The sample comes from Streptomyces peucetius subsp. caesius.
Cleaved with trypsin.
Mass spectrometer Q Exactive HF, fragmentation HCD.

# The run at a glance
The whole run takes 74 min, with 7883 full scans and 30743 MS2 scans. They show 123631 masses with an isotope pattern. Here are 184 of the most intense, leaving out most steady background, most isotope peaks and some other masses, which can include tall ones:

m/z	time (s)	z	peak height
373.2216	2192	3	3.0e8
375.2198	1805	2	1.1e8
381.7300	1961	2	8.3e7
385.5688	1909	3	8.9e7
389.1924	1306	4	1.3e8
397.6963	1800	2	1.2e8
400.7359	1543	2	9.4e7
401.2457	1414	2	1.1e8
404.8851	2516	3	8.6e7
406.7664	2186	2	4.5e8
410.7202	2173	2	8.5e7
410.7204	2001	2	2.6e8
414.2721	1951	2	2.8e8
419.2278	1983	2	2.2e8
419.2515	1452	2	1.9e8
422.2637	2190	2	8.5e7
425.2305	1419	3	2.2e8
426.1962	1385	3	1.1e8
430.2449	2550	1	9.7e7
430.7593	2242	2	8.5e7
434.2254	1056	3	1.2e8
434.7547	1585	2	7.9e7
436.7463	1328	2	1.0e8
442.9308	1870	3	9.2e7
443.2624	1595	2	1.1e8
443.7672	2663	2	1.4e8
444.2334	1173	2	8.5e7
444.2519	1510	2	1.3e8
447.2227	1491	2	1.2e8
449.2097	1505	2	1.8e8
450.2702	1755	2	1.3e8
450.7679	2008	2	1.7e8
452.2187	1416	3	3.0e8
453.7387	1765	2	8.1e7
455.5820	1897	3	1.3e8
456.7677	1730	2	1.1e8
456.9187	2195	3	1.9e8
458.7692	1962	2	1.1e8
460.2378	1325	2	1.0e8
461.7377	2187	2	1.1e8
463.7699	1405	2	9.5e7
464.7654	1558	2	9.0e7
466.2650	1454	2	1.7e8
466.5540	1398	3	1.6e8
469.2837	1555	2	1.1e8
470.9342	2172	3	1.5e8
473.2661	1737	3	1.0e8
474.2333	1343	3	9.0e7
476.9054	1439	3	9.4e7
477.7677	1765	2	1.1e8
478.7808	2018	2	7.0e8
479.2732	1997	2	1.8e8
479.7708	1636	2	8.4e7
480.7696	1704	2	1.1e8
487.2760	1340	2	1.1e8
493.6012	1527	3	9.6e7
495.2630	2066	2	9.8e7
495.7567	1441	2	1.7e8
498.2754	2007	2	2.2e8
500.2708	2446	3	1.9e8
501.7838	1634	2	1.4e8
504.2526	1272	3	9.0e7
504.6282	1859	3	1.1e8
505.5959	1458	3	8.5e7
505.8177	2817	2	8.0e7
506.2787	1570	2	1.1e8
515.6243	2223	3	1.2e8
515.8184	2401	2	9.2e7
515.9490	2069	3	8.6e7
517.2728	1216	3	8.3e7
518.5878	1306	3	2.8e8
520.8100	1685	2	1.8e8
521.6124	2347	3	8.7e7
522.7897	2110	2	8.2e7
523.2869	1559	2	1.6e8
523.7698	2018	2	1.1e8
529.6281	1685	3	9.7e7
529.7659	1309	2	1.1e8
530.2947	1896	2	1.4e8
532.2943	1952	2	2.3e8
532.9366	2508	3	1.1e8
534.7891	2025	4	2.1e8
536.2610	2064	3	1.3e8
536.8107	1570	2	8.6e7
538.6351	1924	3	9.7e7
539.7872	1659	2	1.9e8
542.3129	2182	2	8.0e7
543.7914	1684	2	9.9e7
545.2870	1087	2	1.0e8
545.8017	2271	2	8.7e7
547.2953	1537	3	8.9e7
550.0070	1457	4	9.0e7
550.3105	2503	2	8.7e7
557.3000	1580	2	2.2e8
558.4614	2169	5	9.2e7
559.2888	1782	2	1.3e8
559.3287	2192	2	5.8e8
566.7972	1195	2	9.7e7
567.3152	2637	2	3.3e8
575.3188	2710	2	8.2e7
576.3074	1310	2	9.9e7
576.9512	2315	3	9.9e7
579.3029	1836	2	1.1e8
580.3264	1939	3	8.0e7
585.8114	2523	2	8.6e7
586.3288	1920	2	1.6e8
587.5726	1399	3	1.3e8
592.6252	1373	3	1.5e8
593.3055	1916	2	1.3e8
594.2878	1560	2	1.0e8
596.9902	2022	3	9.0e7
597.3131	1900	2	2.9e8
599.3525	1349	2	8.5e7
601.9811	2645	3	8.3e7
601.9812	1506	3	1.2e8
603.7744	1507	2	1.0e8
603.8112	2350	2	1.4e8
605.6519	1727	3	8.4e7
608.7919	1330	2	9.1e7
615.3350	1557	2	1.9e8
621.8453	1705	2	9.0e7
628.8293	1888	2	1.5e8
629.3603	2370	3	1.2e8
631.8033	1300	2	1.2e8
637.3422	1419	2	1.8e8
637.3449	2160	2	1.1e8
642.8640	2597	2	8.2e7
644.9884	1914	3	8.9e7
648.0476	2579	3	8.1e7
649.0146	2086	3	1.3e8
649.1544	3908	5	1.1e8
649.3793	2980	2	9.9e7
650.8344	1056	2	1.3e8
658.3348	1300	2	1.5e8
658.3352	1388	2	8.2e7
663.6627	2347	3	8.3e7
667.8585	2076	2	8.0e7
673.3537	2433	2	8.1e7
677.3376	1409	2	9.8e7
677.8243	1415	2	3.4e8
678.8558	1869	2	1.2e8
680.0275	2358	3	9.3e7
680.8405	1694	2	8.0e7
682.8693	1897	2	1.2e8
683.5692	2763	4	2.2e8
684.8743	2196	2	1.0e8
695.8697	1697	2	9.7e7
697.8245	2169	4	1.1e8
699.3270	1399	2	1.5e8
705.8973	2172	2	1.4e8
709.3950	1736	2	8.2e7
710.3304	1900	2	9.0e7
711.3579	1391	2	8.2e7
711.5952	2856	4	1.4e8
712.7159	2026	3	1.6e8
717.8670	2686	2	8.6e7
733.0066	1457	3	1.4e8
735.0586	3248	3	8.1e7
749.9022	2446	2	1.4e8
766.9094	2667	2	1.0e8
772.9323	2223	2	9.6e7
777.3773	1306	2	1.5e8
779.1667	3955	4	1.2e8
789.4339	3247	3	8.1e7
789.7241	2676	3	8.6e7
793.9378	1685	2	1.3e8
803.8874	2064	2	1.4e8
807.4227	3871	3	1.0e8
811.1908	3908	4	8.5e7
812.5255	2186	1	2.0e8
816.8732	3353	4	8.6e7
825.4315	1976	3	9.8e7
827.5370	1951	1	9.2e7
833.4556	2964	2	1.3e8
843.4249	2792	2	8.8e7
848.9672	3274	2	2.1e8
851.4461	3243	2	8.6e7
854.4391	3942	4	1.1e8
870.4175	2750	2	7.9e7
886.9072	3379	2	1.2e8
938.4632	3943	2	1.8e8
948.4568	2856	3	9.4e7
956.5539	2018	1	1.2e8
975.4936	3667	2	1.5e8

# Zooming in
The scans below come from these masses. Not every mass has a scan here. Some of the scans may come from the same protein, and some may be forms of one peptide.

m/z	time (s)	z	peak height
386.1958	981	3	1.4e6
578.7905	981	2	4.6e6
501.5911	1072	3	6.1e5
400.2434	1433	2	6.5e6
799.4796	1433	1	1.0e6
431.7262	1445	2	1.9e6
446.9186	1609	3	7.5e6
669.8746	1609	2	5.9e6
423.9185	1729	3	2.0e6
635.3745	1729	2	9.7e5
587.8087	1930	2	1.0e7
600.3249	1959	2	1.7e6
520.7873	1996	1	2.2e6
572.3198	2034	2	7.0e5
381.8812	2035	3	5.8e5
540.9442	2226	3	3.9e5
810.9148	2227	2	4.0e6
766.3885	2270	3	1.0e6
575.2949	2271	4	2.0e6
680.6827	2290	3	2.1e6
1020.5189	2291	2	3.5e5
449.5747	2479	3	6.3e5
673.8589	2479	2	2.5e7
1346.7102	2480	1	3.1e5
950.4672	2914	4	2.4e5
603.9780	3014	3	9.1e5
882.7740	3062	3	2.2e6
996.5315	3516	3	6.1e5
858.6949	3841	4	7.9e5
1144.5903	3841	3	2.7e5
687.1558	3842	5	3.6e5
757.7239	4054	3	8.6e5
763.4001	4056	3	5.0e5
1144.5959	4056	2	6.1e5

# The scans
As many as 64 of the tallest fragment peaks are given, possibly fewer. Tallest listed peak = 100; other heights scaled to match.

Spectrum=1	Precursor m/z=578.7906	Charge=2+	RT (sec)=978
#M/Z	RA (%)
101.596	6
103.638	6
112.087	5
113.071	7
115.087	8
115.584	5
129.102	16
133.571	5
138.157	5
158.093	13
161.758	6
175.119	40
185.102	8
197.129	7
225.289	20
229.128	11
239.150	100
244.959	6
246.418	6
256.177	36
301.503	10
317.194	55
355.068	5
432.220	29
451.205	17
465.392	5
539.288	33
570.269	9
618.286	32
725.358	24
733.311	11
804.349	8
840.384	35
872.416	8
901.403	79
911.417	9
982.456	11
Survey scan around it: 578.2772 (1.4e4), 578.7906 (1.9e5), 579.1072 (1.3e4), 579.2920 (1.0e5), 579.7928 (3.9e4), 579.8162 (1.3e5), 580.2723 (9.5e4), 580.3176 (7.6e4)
Fragment ions: 175.119 is y1+ +R; 317.194 is y3+ +AA; 432.220 is y4+ +D; 618.286 is y6+ +AD; 733.311 is y7+ +D; 804.349 is y8+ +A; 901.403 is y9+ +P; 451.205 is y9++; 256.177 is b2+ +VR; 539.288 is b5+ +PAD; 725.358 is b7+ +AD; 840.384 is b8+ +D; 911.417 is b9+ +A; 982.456 is b10+ +A; 158.093 is y1-NH3+; 229.128 is y2-NH3+; 239.150 is b2-NH3+; 570.269 is parent-NH3++; 112.087 is immonium R-NH3
Leading candidate: VRPADADDAAR
Estimated probability: 99%
Lower-ranked matches: none

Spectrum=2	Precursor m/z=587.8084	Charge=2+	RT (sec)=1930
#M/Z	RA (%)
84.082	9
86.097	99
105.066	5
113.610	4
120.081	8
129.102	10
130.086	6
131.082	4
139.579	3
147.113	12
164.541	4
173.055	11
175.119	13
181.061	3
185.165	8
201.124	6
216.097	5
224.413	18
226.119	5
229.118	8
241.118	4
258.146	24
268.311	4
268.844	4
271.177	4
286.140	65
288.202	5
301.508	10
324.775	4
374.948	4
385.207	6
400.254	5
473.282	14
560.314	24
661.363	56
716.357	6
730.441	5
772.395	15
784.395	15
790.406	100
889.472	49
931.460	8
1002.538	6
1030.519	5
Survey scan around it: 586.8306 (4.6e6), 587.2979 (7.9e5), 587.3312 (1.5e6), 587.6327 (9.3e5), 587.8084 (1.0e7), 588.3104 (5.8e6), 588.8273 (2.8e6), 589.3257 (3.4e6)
Fragment ions: 175.119 is y1+ +R; 288.202 is y2+ +L; 473.282 is y4+ +GQ; 560.314 is y5+ +S; 661.363 is y6+ +T; 790.406 is y7+ +E; 889.472 is y8+ +V; 173.055 is b2+ +DG; 286.140 is b3+ +L; 385.207 is b4+ +V; 271.177 is y2-NH3+; 772.395 is y7-H2O+; 258.146 is a3+; 201.124 is int(VE-CO); 229.118 is int(VE); 86.097 is immonium L/I
Leading candidate: DGLVETSGQLR
Estimated probability: 70%
Lower-ranked matches: DGIVETSGQLR (prob. 25%)
Leucine and isoleucine cannot be told apart here.
Source protein: Fumarate hydratase class II (fumC, A0ABY6IBB9)

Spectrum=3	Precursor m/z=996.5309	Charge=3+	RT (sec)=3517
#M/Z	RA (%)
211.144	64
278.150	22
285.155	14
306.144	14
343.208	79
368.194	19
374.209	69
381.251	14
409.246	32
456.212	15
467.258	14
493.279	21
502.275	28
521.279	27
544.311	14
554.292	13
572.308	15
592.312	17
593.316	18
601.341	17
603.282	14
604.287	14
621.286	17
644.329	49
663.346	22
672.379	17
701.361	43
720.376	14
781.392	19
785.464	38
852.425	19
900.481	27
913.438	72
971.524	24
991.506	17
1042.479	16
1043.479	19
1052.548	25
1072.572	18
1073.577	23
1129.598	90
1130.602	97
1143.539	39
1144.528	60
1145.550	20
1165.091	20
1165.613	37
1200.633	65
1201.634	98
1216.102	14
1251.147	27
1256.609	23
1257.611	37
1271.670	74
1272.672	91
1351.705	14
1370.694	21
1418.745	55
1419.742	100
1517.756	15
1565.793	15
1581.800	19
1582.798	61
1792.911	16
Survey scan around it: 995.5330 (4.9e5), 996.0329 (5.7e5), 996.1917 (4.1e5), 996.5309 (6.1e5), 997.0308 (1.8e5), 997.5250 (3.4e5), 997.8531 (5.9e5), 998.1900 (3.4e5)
Fragment ions: 644.329 is y4+; 781.392 is y5+ +H; 852.425 is y6+ +A; 1052.548 is y8+ +SL; 1165.613 is y9+ +L; 1165.091 is y20++; 1251.147 is y22++ +AT; 285.155 is b3+ +VGQ; 1565.793 is b15+; 368.194 is b4-H2O+; 467.258 is b5-H2O+; 1271.670 is b13-H2O+; 1272.672 is b13-NH3+; 1418.745 is b14-H2O+; 1419.742 is b14-NH3+
Leading candidate: VGQTVATPRPGQPFEPSALSLAHPWWR isolated at M+2
Estimated probability: 90%
Lower-ranked matches: none

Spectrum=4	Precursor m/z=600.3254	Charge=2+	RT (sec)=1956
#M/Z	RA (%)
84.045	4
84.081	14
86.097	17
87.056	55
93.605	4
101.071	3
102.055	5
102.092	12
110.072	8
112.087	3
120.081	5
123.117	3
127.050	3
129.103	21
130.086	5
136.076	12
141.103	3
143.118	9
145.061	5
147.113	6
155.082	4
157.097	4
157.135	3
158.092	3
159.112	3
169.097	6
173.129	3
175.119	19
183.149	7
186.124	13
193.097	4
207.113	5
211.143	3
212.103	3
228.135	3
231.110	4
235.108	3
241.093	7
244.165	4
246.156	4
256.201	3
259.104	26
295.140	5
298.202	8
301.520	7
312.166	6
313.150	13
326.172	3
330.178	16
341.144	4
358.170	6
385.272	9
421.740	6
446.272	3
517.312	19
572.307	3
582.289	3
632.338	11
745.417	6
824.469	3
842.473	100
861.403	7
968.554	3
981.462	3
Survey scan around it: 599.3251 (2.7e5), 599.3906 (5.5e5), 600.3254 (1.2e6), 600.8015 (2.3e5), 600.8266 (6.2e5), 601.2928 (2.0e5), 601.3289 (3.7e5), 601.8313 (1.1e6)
Fragment ions: 175.119 is y1+ +R; 446.272 is y4+ +TAV; 517.312 is y5+ +A; 632.338 is y6+ +D; 745.417 is y7+ +L; 842.473 is y8+ +P; 421.740 is y8++; 145.061 is b2+ +GS; 259.104 is b3+ +N; 358.170 is b4+ +V; 158.092 is y1-NH3+; 824.469 is y8-H2O+; 127.050 is b2-H2O+; 241.093 is b3-H2O+; 341.144 is b4-NH3+; 231.110 is a3+; 330.178 is a4+; 183.149 is int(PL-CO); 211.143 is int(PL); 326.172 is int(PLD); 86.097 is immonium L/I; 87.056 is immonium N; 112.087 is immonium R-NH3
Leading candidate: GSNVPLDATAVR
Estimated probability: 99%
Lower-ranked matches: none
Source protein: TerD family protein (OGH68_10680, A0ABY6I502)

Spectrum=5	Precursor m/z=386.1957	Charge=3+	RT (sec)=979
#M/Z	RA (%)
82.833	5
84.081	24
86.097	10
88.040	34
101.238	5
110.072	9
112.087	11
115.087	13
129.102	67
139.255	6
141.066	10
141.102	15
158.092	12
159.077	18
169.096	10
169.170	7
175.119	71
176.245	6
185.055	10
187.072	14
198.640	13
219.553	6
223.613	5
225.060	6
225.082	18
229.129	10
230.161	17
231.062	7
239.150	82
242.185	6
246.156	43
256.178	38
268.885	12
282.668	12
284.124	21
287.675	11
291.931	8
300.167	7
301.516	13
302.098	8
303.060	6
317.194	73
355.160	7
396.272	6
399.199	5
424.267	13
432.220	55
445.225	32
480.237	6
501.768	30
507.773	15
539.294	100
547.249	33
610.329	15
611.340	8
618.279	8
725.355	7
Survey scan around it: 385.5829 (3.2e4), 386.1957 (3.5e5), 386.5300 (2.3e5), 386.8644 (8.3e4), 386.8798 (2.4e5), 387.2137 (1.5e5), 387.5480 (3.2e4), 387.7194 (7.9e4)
Same neutral mass as scan 1, at another charge and at about the same time. Recurring here: that scan's b2+, b5+, b7+, y1+, y3+, y4+ and y6+.
Fragment ions: 175.119 is y1+ +R; 246.156 is y2+ +A; 317.194 is y3+ +A; 432.220 is y4+ +D; 547.249 is y5+ +D; 618.279 is y6+ +A; 256.178 is b2+ +VR; 424.267 is b4+ +PA; 539.294 is b5+ +D; 610.329 is b6+ +A; 725.355 is b7+ +D; 158.092 is y1-NH3+; 229.129 is y2-NH3+; 300.167 is y3-NH3+; 239.150 is b2-NH3+; 396.272 is a4+; 141.102 is int(PA-CO); 159.077 is int(AD-CO); 169.096 is int(PA); 187.072 is int(AD); 231.062 is int(DD); 284.124 is int(PAD); 302.098 is int(DAD); 355.160 is int(PADA); 88.040 is immonium D; 112.087 is immonium R-NH3
Leading candidate: VRPADADDAAR
Estimated probability: 99%
Lower-ranked matches: none

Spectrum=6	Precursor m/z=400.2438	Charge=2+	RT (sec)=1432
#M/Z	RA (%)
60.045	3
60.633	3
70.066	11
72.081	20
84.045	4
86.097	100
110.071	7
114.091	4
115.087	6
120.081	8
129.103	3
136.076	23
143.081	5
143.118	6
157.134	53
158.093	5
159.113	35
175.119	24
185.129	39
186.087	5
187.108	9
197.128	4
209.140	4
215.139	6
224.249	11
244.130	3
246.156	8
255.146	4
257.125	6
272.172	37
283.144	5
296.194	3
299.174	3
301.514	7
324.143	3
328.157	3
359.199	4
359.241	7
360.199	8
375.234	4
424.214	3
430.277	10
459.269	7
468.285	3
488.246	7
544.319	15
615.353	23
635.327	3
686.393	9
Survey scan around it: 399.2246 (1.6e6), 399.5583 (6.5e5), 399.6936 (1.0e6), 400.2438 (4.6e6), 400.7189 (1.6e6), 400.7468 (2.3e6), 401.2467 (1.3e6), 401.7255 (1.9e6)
Fragment ions: 175.119 is y1+ +R; 246.156 is y2+ +A; 359.241 is y3+ +I; 430.277 is y4+ +A; 544.319 is y5+ +N; 615.353 is y6+ +A; 686.393 is y7+ +A; 185.129 is b2+ +LA; 158.093 is y1-NH3+; 424.214 is b5-NH3+; 157.134 is a2+; 115.087 is int(AA-CO); 143.081 is int(AA); 186.087 is int(AN); 257.125 is int(AAN); 86.097 is immonium L/I
Leading candidate: LAANAIAR
Estimated probability: 99%
Lower-ranked matches: none
Source protein: Helix-turn-helix domain-containing protein (OGH68_10875, A0ABY6I4N4)

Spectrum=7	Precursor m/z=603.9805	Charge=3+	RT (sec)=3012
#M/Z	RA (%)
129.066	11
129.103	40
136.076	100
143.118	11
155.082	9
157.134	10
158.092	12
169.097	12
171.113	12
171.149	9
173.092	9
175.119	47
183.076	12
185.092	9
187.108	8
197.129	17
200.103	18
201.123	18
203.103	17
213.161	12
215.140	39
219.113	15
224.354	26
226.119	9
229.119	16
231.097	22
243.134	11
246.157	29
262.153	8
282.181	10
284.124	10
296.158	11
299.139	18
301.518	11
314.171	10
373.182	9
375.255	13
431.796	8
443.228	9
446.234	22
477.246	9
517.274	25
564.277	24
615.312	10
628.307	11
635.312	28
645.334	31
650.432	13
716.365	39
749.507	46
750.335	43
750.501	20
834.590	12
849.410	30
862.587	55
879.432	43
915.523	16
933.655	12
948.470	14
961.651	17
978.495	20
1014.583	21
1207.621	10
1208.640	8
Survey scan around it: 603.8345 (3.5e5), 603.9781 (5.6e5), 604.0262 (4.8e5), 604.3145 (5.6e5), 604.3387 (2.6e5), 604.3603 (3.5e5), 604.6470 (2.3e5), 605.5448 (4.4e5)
Fragment ions: 175.119 is y1+ +R; 246.157 is y2+ +A; 446.234 is y4+ +AE; 517.274 is y5+ +A; 645.334 is y6+ +Q; 716.365 is y7+ +A; 879.432 is y8+ +Y; 978.495 is y9+ +V; 243.134 is b2+ +EI; 314.171 is b3+ +A; 158.092 is y1-NH3+; 628.307 is y6-NH3+; 296.158 is b3-H2O+; 443.228 is b4-H2O+; 615.312 is b6-H2O+; 215.140 is a2+; 136.076 is immonium Y
Leading candidate: EIAFATAQVYAQAAEAR
Estimated probability: 99%
Lower-ranked matches: none
Source protein: Helix-turn-helix domain-containing protein (OGH68_10875, A0ABY6I4N4)

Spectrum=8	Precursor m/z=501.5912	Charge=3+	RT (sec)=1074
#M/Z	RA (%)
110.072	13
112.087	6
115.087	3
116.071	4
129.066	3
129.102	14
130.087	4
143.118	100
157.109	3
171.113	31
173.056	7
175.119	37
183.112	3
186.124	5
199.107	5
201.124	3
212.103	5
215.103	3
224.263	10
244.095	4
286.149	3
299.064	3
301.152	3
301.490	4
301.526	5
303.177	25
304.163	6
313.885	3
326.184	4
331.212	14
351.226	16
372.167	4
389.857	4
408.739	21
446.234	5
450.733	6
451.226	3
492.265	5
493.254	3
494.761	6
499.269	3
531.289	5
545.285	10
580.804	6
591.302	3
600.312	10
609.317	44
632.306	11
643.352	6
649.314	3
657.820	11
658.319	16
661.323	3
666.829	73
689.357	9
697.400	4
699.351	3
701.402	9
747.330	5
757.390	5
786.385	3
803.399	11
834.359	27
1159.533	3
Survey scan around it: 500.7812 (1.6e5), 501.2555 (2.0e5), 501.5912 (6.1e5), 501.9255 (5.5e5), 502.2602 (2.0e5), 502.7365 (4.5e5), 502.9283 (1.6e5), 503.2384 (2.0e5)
Fragment ions: 175.119 is y1+ +R; 304.163 is y2+ +E; 545.285 is y10++; 666.829 is y12++ +EN; 171.113 is b2+ +AV; 658.319 is b6+; 757.390 is b7+ +V; 157.109 is y1-H2O+; 286.149 is y2-H2O+; 657.820 is y12-H2O++; 143.118 is a2+; 244.095 is int(EN); 112.087 is immonium R-NH3
Leading candidate: AVENFPVSGQGLER
Estimated probability: 85%
Lower-ranked matches: none
Source protein: Fumarate hydratase class II (fumC, A0ABY6IBB9)

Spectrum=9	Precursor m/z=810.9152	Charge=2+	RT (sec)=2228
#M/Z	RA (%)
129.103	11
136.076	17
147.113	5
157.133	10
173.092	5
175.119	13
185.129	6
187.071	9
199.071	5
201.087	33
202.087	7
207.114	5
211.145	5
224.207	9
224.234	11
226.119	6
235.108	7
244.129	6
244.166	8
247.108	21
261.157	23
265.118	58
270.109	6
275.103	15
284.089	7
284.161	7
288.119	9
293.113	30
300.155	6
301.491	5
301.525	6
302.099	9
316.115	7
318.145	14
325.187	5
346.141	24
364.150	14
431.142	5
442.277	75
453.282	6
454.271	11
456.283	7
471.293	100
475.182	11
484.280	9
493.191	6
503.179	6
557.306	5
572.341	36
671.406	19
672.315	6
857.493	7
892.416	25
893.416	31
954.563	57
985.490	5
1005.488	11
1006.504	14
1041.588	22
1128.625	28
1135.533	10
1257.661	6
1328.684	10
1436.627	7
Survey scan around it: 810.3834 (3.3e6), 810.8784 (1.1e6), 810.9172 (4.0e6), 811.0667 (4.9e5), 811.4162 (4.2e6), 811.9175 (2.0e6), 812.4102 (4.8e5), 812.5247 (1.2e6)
Fragment ions: 147.113 is y1+ +K; 261.157 is y2+ +N; 471.293 is y4+ +PL; 572.341 is y5+ +T; 671.406 is y6+ +V; 857.493 is y8+ +SV; 954.563 is y9+ +P; 1041.588 is y10+ +S; 1128.625 is y11+ +S; 1257.661 is y12+ +E; 1328.684 is y13+ +A; 293.113 is b2+ +EY; 364.150 is b3+ +A; 493.191 is b4+ +E; 129.103 is y1-H2O+; 244.129 is y2-NH3+; 453.282 is y4-H2O+; 454.271 is y4-NH3+; 275.103 is b2-H2O+; 346.141 is b3-H2O+; 475.182 is b4-H2O+; 265.118 is a2+; 173.092 is int(AE-CO); 201.087 is int(AE); 207.114 is int(YA-CO); 211.145 is int(PL); 235.108 is int(YA); 270.109 is int(AES-H2O); 284.161 is int(PSV); 288.119 is int(AES); 325.187 is int(PLN); 136.076 is immonium Y
Leading candidate: EYAESSPSVVTPLNK
Estimated probability: 99%
Lower-ranked matches: none
Source protein: Fumarate hydratase class II (fumC, A0ABY6IBB9)
Likely interfering peptide: IADGEELGYDDPAVR [z=2] - 175.119 is y1+; 185.129 is b2+; 300.155 is b3+; 442.277 is y4+; 557.306 is y5+; 892.416 is y8+

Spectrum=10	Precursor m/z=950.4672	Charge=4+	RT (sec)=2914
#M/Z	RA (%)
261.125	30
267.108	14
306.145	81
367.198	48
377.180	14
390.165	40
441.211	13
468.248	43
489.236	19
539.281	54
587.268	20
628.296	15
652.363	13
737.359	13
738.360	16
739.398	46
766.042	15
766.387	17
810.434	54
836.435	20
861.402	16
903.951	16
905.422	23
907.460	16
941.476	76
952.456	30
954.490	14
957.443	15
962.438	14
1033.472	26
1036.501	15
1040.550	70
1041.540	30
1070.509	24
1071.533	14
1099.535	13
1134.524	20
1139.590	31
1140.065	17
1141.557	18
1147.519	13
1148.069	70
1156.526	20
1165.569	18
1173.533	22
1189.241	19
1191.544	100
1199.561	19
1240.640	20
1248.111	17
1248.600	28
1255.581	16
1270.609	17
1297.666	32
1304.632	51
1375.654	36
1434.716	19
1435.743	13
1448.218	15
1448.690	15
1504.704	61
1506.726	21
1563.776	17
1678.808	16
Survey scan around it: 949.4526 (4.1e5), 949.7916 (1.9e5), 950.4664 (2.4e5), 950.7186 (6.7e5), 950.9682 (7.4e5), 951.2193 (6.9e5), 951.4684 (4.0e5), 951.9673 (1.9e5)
Fragment ions: 367.198 is y3+ +YGK; 468.248 is y4+ +T; 539.281 is y5+ +A; 652.363 is y6+ +I; 739.398 is y7+ +S; 810.434 is y8+ +A; 941.476 is y9+ +M; 1040.550 is y10+ +V; 1240.640 is y12+ +TV; 1297.666 is y13+ +G; 1434.716 is y14+ +H; 1563.776 is y15+ +E; 1678.808 is y16+ +D; 903.951 is y17++ +K; 1099.535 is y20++ +YEV; 1148.069 is y21++ +P; 1248.111 is y23++ +AE; 306.145 is b3+ +AYA; 905.422 is b8+; 962.438 is b9+ +G; 1033.472 is b10+ +A; 1134.524 is b11+ +T; 1191.544 is b12+ +G; 1304.632 is b13+ +I; 1375.654 is b14+ +A; 1504.704 is b15+ +E; 1173.533 is b12-H2O+; 587.268 is b12-H2O++; 261.125 is int(PY); 267.108 is int(EH); 390.165 is int(EPY); 489.236 is int(PYEV)
Leading candidate: AYAYAVEHGATGIAEPYEVKDEHGTVVMASIATYGK
Estimated probability: 98%
Lower-ranked matches: none

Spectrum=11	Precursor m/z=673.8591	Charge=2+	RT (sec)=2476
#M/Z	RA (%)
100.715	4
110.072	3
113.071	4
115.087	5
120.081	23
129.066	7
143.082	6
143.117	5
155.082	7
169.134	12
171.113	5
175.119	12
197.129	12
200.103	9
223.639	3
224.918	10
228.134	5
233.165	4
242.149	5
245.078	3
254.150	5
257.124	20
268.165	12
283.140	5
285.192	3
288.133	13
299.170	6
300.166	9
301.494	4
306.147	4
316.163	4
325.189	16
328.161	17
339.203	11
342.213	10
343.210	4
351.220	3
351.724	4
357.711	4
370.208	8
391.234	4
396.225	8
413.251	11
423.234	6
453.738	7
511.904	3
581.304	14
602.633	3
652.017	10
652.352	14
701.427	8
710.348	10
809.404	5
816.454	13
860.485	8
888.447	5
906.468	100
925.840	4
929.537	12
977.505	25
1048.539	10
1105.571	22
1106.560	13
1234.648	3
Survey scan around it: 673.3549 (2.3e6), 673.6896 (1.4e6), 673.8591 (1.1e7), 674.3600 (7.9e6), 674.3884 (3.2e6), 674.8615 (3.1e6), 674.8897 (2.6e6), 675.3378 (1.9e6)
Fragment ions: 175.119 is y1+ +R; 581.304 is y5+; 710.348 is y6+ +E; 906.468 is y8+ +PV; 453.738 is y8++; 977.505 is y9+ +A; 1048.539 is y10+ +A; 1105.571 is y11+ +G; 129.066 is b2+ +AG; 242.149 is b3+ +I; 299.170 is b4+ +G; 370.208 is b5+ +A; 316.163 is y3-NH3+; 888.447 is y8-H2O+; 423.234 is b6-H2O+; 342.213 is a5+; 115.087 is int(AA-CO); 143.082 is int(AA); 143.117 is int(GI-CO); 169.134 is int(PV-CO); 171.113 is int(GI); 197.129 is int(PV); 200.103 is int(GAA); 228.134 is int(GIG); 268.165 is int(APV); 288.133 is int(FAS-H2O); 306.147 is int(FAS); 339.203 is int(AAPV); 120.081 is immonium F
Leading candidate: AGIGAAPVETFASR
Estimated probability: 99%
Lower-ranked matches: none

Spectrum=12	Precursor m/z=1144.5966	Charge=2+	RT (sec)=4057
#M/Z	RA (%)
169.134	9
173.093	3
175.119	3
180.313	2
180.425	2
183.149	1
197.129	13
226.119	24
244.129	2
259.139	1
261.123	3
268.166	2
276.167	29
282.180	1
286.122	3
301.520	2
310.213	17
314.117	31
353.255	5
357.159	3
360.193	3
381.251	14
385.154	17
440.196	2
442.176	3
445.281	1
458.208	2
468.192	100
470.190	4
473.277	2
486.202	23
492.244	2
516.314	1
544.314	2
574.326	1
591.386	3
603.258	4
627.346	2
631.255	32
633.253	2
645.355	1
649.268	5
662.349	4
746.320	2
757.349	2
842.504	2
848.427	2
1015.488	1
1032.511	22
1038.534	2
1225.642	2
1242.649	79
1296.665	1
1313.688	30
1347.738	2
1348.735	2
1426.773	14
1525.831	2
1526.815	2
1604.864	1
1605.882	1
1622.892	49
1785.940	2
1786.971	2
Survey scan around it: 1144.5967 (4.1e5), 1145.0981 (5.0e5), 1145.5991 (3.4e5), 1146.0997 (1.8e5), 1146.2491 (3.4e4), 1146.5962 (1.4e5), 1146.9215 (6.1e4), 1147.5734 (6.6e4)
Fragment ions: 175.119 is y1+ +R; 276.167 is y2+ +T; 492.244 is y4+ +TD; 662.349 is y6+ +GL; 848.427 is y7+ +W; 1032.511 is y9+ +PS; 1242.649 is y11+ +PL; 1313.688 is y12+ +A; 1426.773 is y13+ +L; 1525.831 is y14+ +V; 1622.892 is y15+ +P; 1785.940 is y16+ +Y; 259.139 is y2-NH3+; 1015.488 is y9-NH3+; 1296.665 is y12-NH3+; 1604.864 is y15-H2O+; 1605.882 is y15-NH3+; 169.134 is int(PV-CO); 173.093 is int(AT); 197.129 is int(PV); 226.119 is int(AAT-H2O); 244.129 is int(AAT); 261.123 is int(YP); 282.180 is int(LAP); 310.213 is int(PVL); 360.193 is int(YPV); 381.251 is int(PVLA); 473.277 is int(YPVL); 591.386 is int(PVLAPL)
Leading candidate: C(cam)VAATYPVLAPLPSWGLTDTR
Estimated probability: 99%
Lower-ranked matches: none

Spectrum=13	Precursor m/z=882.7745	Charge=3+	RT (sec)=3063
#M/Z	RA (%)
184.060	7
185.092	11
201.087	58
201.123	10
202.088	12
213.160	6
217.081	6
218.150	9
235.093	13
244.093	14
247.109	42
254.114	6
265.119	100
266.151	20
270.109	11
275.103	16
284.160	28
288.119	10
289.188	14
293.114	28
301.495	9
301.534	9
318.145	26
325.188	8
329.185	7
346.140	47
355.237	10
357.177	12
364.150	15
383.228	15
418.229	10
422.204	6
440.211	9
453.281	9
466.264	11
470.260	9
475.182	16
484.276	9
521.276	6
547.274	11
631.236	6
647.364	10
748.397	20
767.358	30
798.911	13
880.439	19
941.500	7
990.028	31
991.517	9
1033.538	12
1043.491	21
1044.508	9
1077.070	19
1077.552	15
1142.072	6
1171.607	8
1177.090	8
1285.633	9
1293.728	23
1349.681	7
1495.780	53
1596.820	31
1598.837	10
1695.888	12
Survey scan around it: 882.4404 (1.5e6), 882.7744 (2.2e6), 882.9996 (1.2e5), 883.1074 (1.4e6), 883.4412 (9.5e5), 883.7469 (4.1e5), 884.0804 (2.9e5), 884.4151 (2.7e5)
Fragment ions: 218.150 is y2+ +AK; 289.188 is y3+ +A; 418.229 is y4+ +E; 547.274 is y5+ +E; 767.358 is y7+ +GY; 880.439 is y8+ +I; 1043.491 is y9+ +Y; 1171.607 is y10+ +K; 1285.633 is y11+ +N; 1495.780 is y13+ +PL; 748.397 is y13++; 1596.820 is y14+ +T; 798.911 is y14++; 1695.888 is y15+ +V; 941.500 is y17++ +SV; 990.028 is y18++ +P; 1033.538 is y19++ +S; 1077.070 is y20++ +S; 1177.090 is y22++ +AE; 293.114 is b2+ +EY; 364.150 is b3+ +A; 201.123 is y2-NH3+; 275.103 is b2-H2O+; 346.140 is b3-H2O+; 475.182 is b4-H2O+; 265.119 is a2+; 185.092 is int(SP); 201.087 is int(AE); 217.081 is int(ES); 266.151 is int(PSV-H2O); 270.109 is int(AES-H2O); 284.160 is int(PSV); 288.119 is int(AES); 325.188 is int(PLN); 383.228 is int(PSVV); 453.281 is int(PLNK); 484.276 is int(PSVVT)
Leading candidate: EYAESSPSVVTPLNKYIGYEEAAK isolated at M+1
Estimated probability: 99%
Lower-ranked matches: none
Source protein: Fumarate hydratase class II (fumC, A0ABY6IBB9)

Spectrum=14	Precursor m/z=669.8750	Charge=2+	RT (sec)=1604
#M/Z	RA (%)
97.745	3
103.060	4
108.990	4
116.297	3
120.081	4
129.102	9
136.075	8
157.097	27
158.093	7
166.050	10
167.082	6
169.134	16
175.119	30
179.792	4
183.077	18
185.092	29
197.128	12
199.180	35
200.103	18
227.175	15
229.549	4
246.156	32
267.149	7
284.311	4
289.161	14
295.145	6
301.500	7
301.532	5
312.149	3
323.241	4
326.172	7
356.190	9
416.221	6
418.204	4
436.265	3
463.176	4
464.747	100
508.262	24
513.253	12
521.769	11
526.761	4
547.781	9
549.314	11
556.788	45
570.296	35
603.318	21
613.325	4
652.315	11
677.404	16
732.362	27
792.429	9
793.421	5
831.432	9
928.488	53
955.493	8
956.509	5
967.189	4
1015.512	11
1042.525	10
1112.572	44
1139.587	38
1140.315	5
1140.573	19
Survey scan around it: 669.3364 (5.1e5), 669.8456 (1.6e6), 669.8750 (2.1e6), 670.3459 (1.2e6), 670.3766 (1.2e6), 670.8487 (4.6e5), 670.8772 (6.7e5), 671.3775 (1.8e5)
Fragment ions: 175.119 is y1+ +R; 289.161 is y2+ +N; 418.204 is y3+ +E; 603.318 is y5+ +GK; 732.362 is y6+ +E; 831.432 is y7+ +V; 416.221 is y7++; 928.488 is y8+ +P; 464.747 is y8++; 1015.512 is y9+ +S; 508.262 is y9++; 1112.572 is y10+ +P; 556.788 is y10++; 613.325 is y11++ +L; 227.175 is b2+ +IL; 158.093 is y1-NH3+; 547.781 is y10-H2O++; 199.180 is a2+; 157.097 is int(PS-CO); 167.082 is int(PS-H2O); 169.134 is int(PV-CO); 185.092 is int(PS); 197.128 is int(PV); 326.172 is int(PVE)
Leading candidate: ILPSPVEGKENR
Estimated probability: 99%
Lower-ranked matches: none
Likely interfering peptide: AQPSYDKQFVR [z=2] - 200.103 is b2+; 549.314 is y4+; 677.404 is y5+; 955.493 is y7+; 1042.525 is y8+; 1139.587 is y9+

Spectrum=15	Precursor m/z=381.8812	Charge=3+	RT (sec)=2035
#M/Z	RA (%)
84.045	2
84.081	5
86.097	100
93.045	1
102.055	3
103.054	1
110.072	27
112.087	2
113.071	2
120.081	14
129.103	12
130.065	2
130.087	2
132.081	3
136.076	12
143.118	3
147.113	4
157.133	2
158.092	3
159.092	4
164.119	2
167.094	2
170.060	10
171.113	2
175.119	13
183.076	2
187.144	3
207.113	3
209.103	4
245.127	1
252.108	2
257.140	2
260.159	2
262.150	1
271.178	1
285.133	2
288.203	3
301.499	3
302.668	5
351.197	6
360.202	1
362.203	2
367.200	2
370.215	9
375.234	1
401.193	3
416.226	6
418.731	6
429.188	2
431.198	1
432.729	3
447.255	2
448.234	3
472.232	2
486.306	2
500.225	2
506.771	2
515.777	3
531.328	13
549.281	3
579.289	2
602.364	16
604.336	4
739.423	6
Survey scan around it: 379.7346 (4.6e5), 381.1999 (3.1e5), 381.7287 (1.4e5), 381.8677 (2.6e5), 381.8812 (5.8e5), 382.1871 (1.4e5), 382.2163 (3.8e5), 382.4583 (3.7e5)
Fragment ions: 175.119 is y1+ +R; 262.150 is y2+ +S; 375.234 is y3+ +L; 531.328 is y5+ +GV; 602.364 is y6+ +A; 739.423 is y7+ +H; 370.215 is y7++; 515.777 is y10++ +GSF; 171.113 is b2+ +IG; 158.092 is y1-NH3+; 245.127 is y2-NH3+; 506.771 is y10-H2O++; 143.118 is a2+; 209.103 is int(HA); 257.140 is int(FH-CO); 285.133 is int(FH); 429.188 is int(GSFH); 86.097 is immonium L/I; 110.072 is immonium H; 112.087 is immonium R-NH3; 120.081 is immonium F
Leading candidate: IGSFHAGVLSR
Estimated probability: 99%
Lower-ranked matches: none
Source protein: Gfo/Idh/MocA family oxidoreductase (OGH68_30665, A0ABY6II67)

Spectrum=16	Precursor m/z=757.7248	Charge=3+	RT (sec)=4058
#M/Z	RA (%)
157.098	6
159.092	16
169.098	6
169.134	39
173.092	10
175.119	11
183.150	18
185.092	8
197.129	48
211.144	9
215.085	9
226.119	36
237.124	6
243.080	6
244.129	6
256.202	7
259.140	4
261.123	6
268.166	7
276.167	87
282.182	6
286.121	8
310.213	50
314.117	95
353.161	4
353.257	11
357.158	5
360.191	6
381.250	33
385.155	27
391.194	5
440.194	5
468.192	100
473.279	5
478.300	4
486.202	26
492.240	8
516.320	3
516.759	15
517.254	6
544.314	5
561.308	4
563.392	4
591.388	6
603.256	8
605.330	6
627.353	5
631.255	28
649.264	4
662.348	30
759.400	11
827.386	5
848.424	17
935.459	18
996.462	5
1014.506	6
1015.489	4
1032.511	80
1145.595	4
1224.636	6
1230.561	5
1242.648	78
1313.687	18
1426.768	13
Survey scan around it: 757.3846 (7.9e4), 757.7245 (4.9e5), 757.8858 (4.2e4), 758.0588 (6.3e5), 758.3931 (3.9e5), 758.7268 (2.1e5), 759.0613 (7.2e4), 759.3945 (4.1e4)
Against scan 12, the neutral mass is about 17.03 Da lighter. Recurring here: that scan's y2+, y4+, y6+, y7+, y9+, y11+, y12+ and y13+.
Fragment ions: 175.119 is y1+ +R; 276.167 is y2+ +T; 391.194 is y3+ +D; 492.240 is y4+ +T; 605.330 is y5+ +L; 662.348 is y6+ +G; 848.424 is y7+ +W; 935.459 is y8+ +S; 1032.511 is y9+ +P; 516.759 is y9++; 1145.595 is y10+ +L; 1242.648 is y11+ +P; 1313.687 is y12+ +A; 1426.768 is y13+ +L; 243.080 is b2+ +C(pyrocam)V; 314.117 is b3+ +A; 385.155 is b4+ +A; 486.202 is b5+ +T; 649.264 is b6+ +Y; 259.140 is y2-NH3+; 1014.506 is y9-H2O+; 1015.489 is y9-NH3+; 1224.636 is y11-H2O+; 468.192 is b5-H2O+; 631.255 is b6-H2O+; 215.085 is a2+; 286.121 is a3+; 357.158 is a4+; 157.098 is int(PS-CO); 169.098 is int(AP); 169.134 is int(PV-CO); 173.092 is int(AT); 183.150 is int(PL-CO); 185.092 is int(PS); 197.129 is int(PV); 211.144 is int(PL); 226.119 is int(AAT-H2O); 244.129 is int(AAT); 261.123 is int(YP); 282.182 is int(LAP); 310.213 is int(PVL); 360.191 is int(YPV); 381.250 is int(PVLA); 473.279 is int(YPVL); 478.300 is int(PVLAP); 591.388 is int(PVLAPL); 159.092 is immonium W
Leading candidate: C(pyrocam)VAATYPVLAPLPSWGLTDTR
Estimated probability: 75%
Lower-ranked matches: none

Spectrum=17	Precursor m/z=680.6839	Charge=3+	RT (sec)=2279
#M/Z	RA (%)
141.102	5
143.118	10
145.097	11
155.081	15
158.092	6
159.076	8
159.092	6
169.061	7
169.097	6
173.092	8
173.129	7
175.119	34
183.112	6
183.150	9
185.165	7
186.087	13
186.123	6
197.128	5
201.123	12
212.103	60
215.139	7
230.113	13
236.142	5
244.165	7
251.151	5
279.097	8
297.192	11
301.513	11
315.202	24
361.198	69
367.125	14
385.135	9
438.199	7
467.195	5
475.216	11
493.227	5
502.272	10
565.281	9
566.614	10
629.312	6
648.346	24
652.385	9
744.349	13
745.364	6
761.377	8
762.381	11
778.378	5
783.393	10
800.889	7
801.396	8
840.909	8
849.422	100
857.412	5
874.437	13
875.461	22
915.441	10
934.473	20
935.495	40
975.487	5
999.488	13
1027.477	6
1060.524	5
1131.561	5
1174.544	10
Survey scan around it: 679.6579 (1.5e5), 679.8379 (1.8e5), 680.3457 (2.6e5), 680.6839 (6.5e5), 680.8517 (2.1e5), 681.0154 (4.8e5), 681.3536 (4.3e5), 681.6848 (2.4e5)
Fragment ions: 175.119 is y1+ +R; 502.272 is y5+; 778.378 is y7+ +FE; 915.441 is y8+ +H; 629.312 is y11++ +ARD; 744.349 is y13++ +TE; 800.889 is y14++ +L; 849.422 is y15++ +P; 934.473 is y17++ +GL; 173.092 is b2+ +AT; 230.113 is b3+ +G; 158.092 is y1-NH3+; 840.909 is y15-NH3++; 155.081 is b2-H2O+; 212.103 is b3-H2O+; 761.377 is b14-NH3++; 145.097 is a2+; 801.396 is y14++ isotope
Leading candidate: ATGLPLTEARDHFEAQGAR
Estimated probability: 99%
Lower-ranked matches: none
Source protein: Fumarate hydratase class II (fumC, A0ABY6IBB9)

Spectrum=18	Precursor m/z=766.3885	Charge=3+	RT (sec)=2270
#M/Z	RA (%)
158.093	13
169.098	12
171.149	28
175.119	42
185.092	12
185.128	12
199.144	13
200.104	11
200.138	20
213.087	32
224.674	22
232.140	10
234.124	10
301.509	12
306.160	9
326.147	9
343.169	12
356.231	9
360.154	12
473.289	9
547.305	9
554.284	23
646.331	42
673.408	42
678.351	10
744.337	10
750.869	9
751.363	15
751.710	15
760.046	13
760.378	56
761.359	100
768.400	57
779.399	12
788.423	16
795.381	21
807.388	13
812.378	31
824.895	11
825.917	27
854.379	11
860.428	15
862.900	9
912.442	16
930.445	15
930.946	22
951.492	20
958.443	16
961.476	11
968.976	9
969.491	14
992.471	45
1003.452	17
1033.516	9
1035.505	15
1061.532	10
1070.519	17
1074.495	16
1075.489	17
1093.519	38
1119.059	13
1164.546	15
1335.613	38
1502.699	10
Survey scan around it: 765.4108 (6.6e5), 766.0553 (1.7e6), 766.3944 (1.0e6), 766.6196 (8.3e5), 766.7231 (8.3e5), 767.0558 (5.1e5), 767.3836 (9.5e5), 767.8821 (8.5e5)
Fragment ions: 175.119 is y1+ +R; 232.140 is y2+ +G; 473.289 is y4+ +IQ; 673.408 is y6+ +TV; 788.423 is y7+ +D; 951.492 is y8+ +Y; 768.400 is y13++; 825.917 is y14++ +D; 961.476 is y17++ +GVD; 1070.519 is y19++ +AF; 646.331 is b6+; 761.359 is b7+ +D; 860.428 is b8+ +V; 812.378 is b14++; 862.900 is b15++ +T; 912.442 is b16++ +V; 968.976 is b17++ +I; 1061.532 is b19++ +QG; 158.093 is y1-NH3+; 343.169 is y3-NH3+; 744.337 is b7-NH3+; 854.379 is b15-NH3++; 760.046 is parent-H2O+++; 760.378 is parent-NH3+++
Leading candidate: RAFGVDDVQNSRYDTVIQGR isolated at M+1
Estimated probability: 99%
Lower-ranked matches: none

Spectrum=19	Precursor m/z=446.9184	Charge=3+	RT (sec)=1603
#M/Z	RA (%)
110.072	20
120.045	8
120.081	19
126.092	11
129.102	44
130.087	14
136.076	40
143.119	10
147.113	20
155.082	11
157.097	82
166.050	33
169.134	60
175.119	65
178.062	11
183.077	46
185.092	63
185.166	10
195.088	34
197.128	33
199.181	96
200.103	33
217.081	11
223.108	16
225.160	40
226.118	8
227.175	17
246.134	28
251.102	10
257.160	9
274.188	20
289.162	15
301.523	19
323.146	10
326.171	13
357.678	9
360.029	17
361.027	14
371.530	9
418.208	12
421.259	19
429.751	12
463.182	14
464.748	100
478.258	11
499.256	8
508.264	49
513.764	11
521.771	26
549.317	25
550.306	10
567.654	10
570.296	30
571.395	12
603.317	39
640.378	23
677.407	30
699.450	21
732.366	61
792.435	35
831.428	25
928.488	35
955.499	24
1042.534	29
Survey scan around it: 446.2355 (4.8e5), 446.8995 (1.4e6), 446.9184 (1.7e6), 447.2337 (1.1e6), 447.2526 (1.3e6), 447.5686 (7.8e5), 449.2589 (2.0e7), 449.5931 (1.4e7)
The same neutral mass as scan 14, at another charge and at about the same time. The peaks in common include scan 14's y2+, y3+, y5+, y6+, y7+, y8+, y8++ and y9++.
Fragment ions: 175.119 is y1+ +R; 289.162 is y2+ +N; 418.208 is y3+ +E; 603.317 is y5+ +GK; 732.366 is y6+ +E; 831.428 is y7+ +V; 928.488 is y8+ +P; 464.748 is y8++; 508.264 is y9++ +S; 371.530 is y10+++ +P; 227.175 is b2+ +IL; 357.678 is y6-H2O++; 499.256 is y9-H2O++; 199.181 is a2+; 326.171 is int(PVE)
Leading candidate: ILPSPVEGKENR
Estimated probability: 99%
Lower-ranked matches: none
Likely interfering peptide: AQPSYDKQFVR [z=3] - 200.103 is b2+; 274.188 is y2+; 421.259 is y3+; 549.317 is y4+; 677.407 is y5+; 792.435 is y6+; 955.499 is y7+; 1042.534 is y8+

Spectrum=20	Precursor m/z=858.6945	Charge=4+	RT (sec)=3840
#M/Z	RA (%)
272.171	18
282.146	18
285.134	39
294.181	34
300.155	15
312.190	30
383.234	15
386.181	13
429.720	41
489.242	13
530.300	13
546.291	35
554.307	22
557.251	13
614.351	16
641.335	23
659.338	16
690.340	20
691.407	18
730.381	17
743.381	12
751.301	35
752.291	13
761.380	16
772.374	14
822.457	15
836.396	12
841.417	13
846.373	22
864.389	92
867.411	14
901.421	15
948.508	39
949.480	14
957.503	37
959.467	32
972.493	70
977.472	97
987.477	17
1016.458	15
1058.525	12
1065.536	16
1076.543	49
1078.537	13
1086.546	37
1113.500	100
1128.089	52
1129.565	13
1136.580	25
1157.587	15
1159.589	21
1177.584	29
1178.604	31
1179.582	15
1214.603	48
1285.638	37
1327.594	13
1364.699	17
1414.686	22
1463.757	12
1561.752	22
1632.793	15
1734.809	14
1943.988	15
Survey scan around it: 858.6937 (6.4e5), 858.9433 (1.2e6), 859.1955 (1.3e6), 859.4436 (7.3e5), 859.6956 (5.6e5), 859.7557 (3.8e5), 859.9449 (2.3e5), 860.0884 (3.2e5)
Fragment ions: 546.291 is y4+; 690.340 is y6+ +GS; 761.380 is y7+ +A; 429.720 is y8++ +P; 957.503 is y9+ +V; 1086.546 is y10+ +E; 1157.587 is y11+ +A; 1214.603 is y12+ +G; 1285.638 is y13+ +A; 1414.686 is y14+ +E; 1561.752 is y15+ +F; 1632.793 is y16+ +A; 867.411 is y17++ +T; 1943.988 is y19+ +PI; 972.493 is y19++; 1128.089 is y22++ +PTL; 1178.604 is y23++ +T; 285.134 is b2+ +FH; 386.181 is b3+ +T; 751.301 is b6+ +SYD; 864.389 is b7+ +L; 977.472 is b8+ +L; 489.242 is b8++; 1076.543 is b9+ +V; 1177.584 is b10+ +T; 743.381 is y7-H2O+; 841.417 is y8-NH3+; 772.374 is y15-H2O++; 846.373 is b7-H2O+; 959.467 is b8-H2O+; 1058.525 is b9-H2O+; 1159.589 is b10-H2O+; 836.396 is a7+; 949.480 is a8+; 282.146 is int(TPT-H2O); 294.181 is int(PTL-H2O); 300.155 is int(TPT); 312.190 is int(PTL); 530.300 is int(PITAF); 659.338 is int(PITAFE)
Leading candidate: FHTSYDLLVTPTLPITAFEAGAEVPAGSPHHR
Estimated probability: 99%
Lower-ranked matches: none

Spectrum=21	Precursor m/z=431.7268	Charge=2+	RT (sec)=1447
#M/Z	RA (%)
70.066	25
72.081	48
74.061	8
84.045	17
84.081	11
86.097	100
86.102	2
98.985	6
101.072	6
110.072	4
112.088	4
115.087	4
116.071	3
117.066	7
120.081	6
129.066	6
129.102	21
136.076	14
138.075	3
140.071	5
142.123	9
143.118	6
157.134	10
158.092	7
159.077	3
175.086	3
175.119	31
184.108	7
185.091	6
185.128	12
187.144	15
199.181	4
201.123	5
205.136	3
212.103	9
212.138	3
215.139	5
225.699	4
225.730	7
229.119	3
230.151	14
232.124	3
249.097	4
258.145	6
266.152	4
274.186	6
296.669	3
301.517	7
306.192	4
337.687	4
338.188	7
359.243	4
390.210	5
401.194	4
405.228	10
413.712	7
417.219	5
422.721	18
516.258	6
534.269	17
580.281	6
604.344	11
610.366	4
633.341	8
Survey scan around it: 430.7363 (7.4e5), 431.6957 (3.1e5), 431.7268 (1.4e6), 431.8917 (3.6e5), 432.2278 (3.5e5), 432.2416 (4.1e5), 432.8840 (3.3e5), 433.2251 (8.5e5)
Fragment ions: 175.119 is y1+ +R; 274.186 is y2+ +V; 405.228 is y3+ +M; 534.269 is y4+ +E; 633.341 is y5+ +V; 158.092 is y1-NH3+; 516.258 is y4-H2O+; 212.103 is b2-H2O+; 101.072 is a1+; 422.721 is parent-H2O++; 72.081 is immonium V; 74.061 is immonium T; 84.045 is immonium E-H2O; 112.088 is immonium R-NH3
Leading candidate: QTVEMVR
Estimated probability: 99%
Lower-ranked matches: none
Source protein: Helix-turn-helix domain-containing protein (OGH68_10875, A0ABY6I4N4)

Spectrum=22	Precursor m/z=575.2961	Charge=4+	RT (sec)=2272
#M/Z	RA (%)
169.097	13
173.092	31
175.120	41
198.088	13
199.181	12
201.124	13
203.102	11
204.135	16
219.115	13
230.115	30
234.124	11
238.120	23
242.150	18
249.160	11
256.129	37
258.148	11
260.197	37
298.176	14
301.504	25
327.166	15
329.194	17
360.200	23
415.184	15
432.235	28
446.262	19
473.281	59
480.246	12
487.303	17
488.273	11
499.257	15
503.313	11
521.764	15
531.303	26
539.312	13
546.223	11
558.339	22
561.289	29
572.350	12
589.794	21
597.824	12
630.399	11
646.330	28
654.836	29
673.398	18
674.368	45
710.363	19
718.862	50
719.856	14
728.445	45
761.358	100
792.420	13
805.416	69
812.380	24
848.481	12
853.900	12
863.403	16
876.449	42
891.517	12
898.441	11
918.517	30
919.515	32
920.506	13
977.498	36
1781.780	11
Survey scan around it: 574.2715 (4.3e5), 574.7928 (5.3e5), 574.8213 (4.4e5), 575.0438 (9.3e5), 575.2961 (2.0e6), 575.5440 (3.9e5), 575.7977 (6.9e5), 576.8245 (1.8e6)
Fragment ions: 175.120 is y1+ +R; 360.200 is y3+ +QG; 473.281 is y4+ +I; 572.350 is y5+ +V; 673.398 is y6+ +T; 654.836 is y11++; 718.862 is y12++ +Q; 432.235 is b4+; 531.303 is b5+ +V; 646.330 is b6+ +D; 761.358 is b7+ +D; 812.380 is b14++; 853.900 is b15-H2O++
Leading candidate: RAFGVDDVQNSRYDTVIQGR isolated at M+2
Estimated probability: 99%
Lower-ranked matches: none

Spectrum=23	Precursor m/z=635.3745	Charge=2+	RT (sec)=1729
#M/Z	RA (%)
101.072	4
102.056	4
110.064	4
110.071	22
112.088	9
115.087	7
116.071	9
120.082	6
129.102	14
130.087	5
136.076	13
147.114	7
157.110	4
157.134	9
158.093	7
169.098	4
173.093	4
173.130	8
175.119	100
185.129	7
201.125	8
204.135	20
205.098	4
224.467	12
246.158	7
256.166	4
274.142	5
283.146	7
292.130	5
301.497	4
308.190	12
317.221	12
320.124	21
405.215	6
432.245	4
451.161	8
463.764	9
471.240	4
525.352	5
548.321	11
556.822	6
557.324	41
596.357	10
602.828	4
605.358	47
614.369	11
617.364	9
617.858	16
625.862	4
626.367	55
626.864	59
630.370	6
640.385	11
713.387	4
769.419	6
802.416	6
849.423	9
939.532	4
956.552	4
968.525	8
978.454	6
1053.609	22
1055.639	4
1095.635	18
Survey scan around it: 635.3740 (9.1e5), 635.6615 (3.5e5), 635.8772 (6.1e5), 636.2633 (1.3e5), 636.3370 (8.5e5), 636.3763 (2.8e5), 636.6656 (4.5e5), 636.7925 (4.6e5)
Fragment ions: 175.119 is y1+ +R; 630.370 is y5+; 185.129 is b2+ +LA; 256.166 is b3+ +A; 525.352 is b5+ +LR; 640.385 is b6+ +D; 769.419 is b7+ +E; 939.532 is b9+ +LG; 1095.635 is b10+ +R; 548.321 is b10++; 157.110 is y1-H2O+; 158.093 is y1-NH3+; 157.134 is a2+; 626.367 is parent-H2O++; 626.864 is parent-NH3++; 102.056 is immonium E; 112.088 is immonium R-NH3
Leading candidate: LAALRDELGRR
Estimated probability: 99%
Lower-ranked matches: none

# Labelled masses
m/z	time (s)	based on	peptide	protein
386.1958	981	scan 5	VRPADADDAAR	-
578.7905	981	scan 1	VRPADADDAAR	-
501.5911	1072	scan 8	AVENFPVSGQGLER	fumC
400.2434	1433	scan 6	LAANAIAR	Helix-turn-helix domain-containing protein (A0ABY6I4N4)
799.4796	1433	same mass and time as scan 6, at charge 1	LAANAIAR	Helix-turn-helix domain-containing protein (A0ABY6I4N4)
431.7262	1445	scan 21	QTVEMVR	Helix-turn-helix domain-containing protein (A0ABY6I4N4)
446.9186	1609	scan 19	ILPSPVEGKENR	-
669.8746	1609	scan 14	ILPSPVEGKENR	-
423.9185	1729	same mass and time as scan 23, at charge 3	LAALRDELGRR	-
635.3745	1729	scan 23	LAALRDELGRR	-
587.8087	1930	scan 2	DGLVETSGQLR (I or L uncertain)	fumC
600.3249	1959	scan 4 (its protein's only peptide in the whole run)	GSNVPLDATAVR	TerD family protein (A0ABY6I502) (rests on one peptide)
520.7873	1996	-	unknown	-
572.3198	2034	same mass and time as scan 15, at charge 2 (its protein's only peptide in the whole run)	IGSFHAGVLSR	Gfo/Idh/MocA family oxidoreductase (A0ABY6II67) (rests on one peptide)
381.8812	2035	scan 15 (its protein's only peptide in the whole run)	IGSFHAGVLSR	Gfo/Idh/MocA family oxidoreductase (A0ABY6II67) (rests on one peptide)
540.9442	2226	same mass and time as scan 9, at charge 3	EYAESSPSVVTPLNK	fumC
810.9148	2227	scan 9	EYAESSPSVVTPLNK	fumC
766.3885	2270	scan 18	RAFGVDDVQNSRYDTVIQGR isolated at M+1	-
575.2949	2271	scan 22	RAFGVDDVQNSRYDTVIQGR isolated at M+2	-
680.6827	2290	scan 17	ATGLPLTEARDHFEAQGAR	fumC
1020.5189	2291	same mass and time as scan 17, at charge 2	ATGLPLTEARDHFEAQGAR	fumC
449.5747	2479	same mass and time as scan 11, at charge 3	AGIGAAPVETFASR	-
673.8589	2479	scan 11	AGIGAAPVETFASR	-
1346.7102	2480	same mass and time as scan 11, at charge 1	AGIGAAPVETFASR	-
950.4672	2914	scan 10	AYAYAVEHGATGIAEPYEVKDEHGTVVMASIATYGK	-
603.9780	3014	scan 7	EIAFATAQVYAQAAEAR	Helix-turn-helix domain-containing protein (A0ABY6I4N4)
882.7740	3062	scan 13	EYAESSPSVVTPLNKYIGYEEAAK isolated at M+1	fumC
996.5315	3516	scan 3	VGQTVATPRPGQPFEPSALSLAHPWWR isolated at M+2	-
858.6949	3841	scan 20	FHTSYDLLVTPTLPITAFEAGAEVPAGSPHHR	-
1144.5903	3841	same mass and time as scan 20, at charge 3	FHTSYDLLVTPTLPITAFEAGAEVPAGSPHHR	-
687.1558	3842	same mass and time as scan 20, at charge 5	FHTSYDLLVTPTLPITAFEAGAEVPAGSPHHR	-
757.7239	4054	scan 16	C(pyrocam)VAATYPVLAPLPSWGLTDTR (uncertain)	-
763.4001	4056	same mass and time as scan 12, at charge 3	C(cam)VAATYPVLAPLPSWGLTDTR	-
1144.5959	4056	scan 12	C(cam)VAATYPVLAPLPSWGLTDTR	-

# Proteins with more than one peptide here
- Scans 2, 8, 9, 13 and 17: 5 peptides of Fumarate hydratase class II (fumC, A0ABY6IBB9). These scans cover residues 35-48, 253-282 and 400-423 of its 467 residues.
- Scans 6, 7 and 21: 3 peptides of Helix-turn-helix domain-containing protein (OGH68_10875, A0ABY6I4N4). These scans cover residues 26-33, 96-102 and 134-150 of its 394 residues.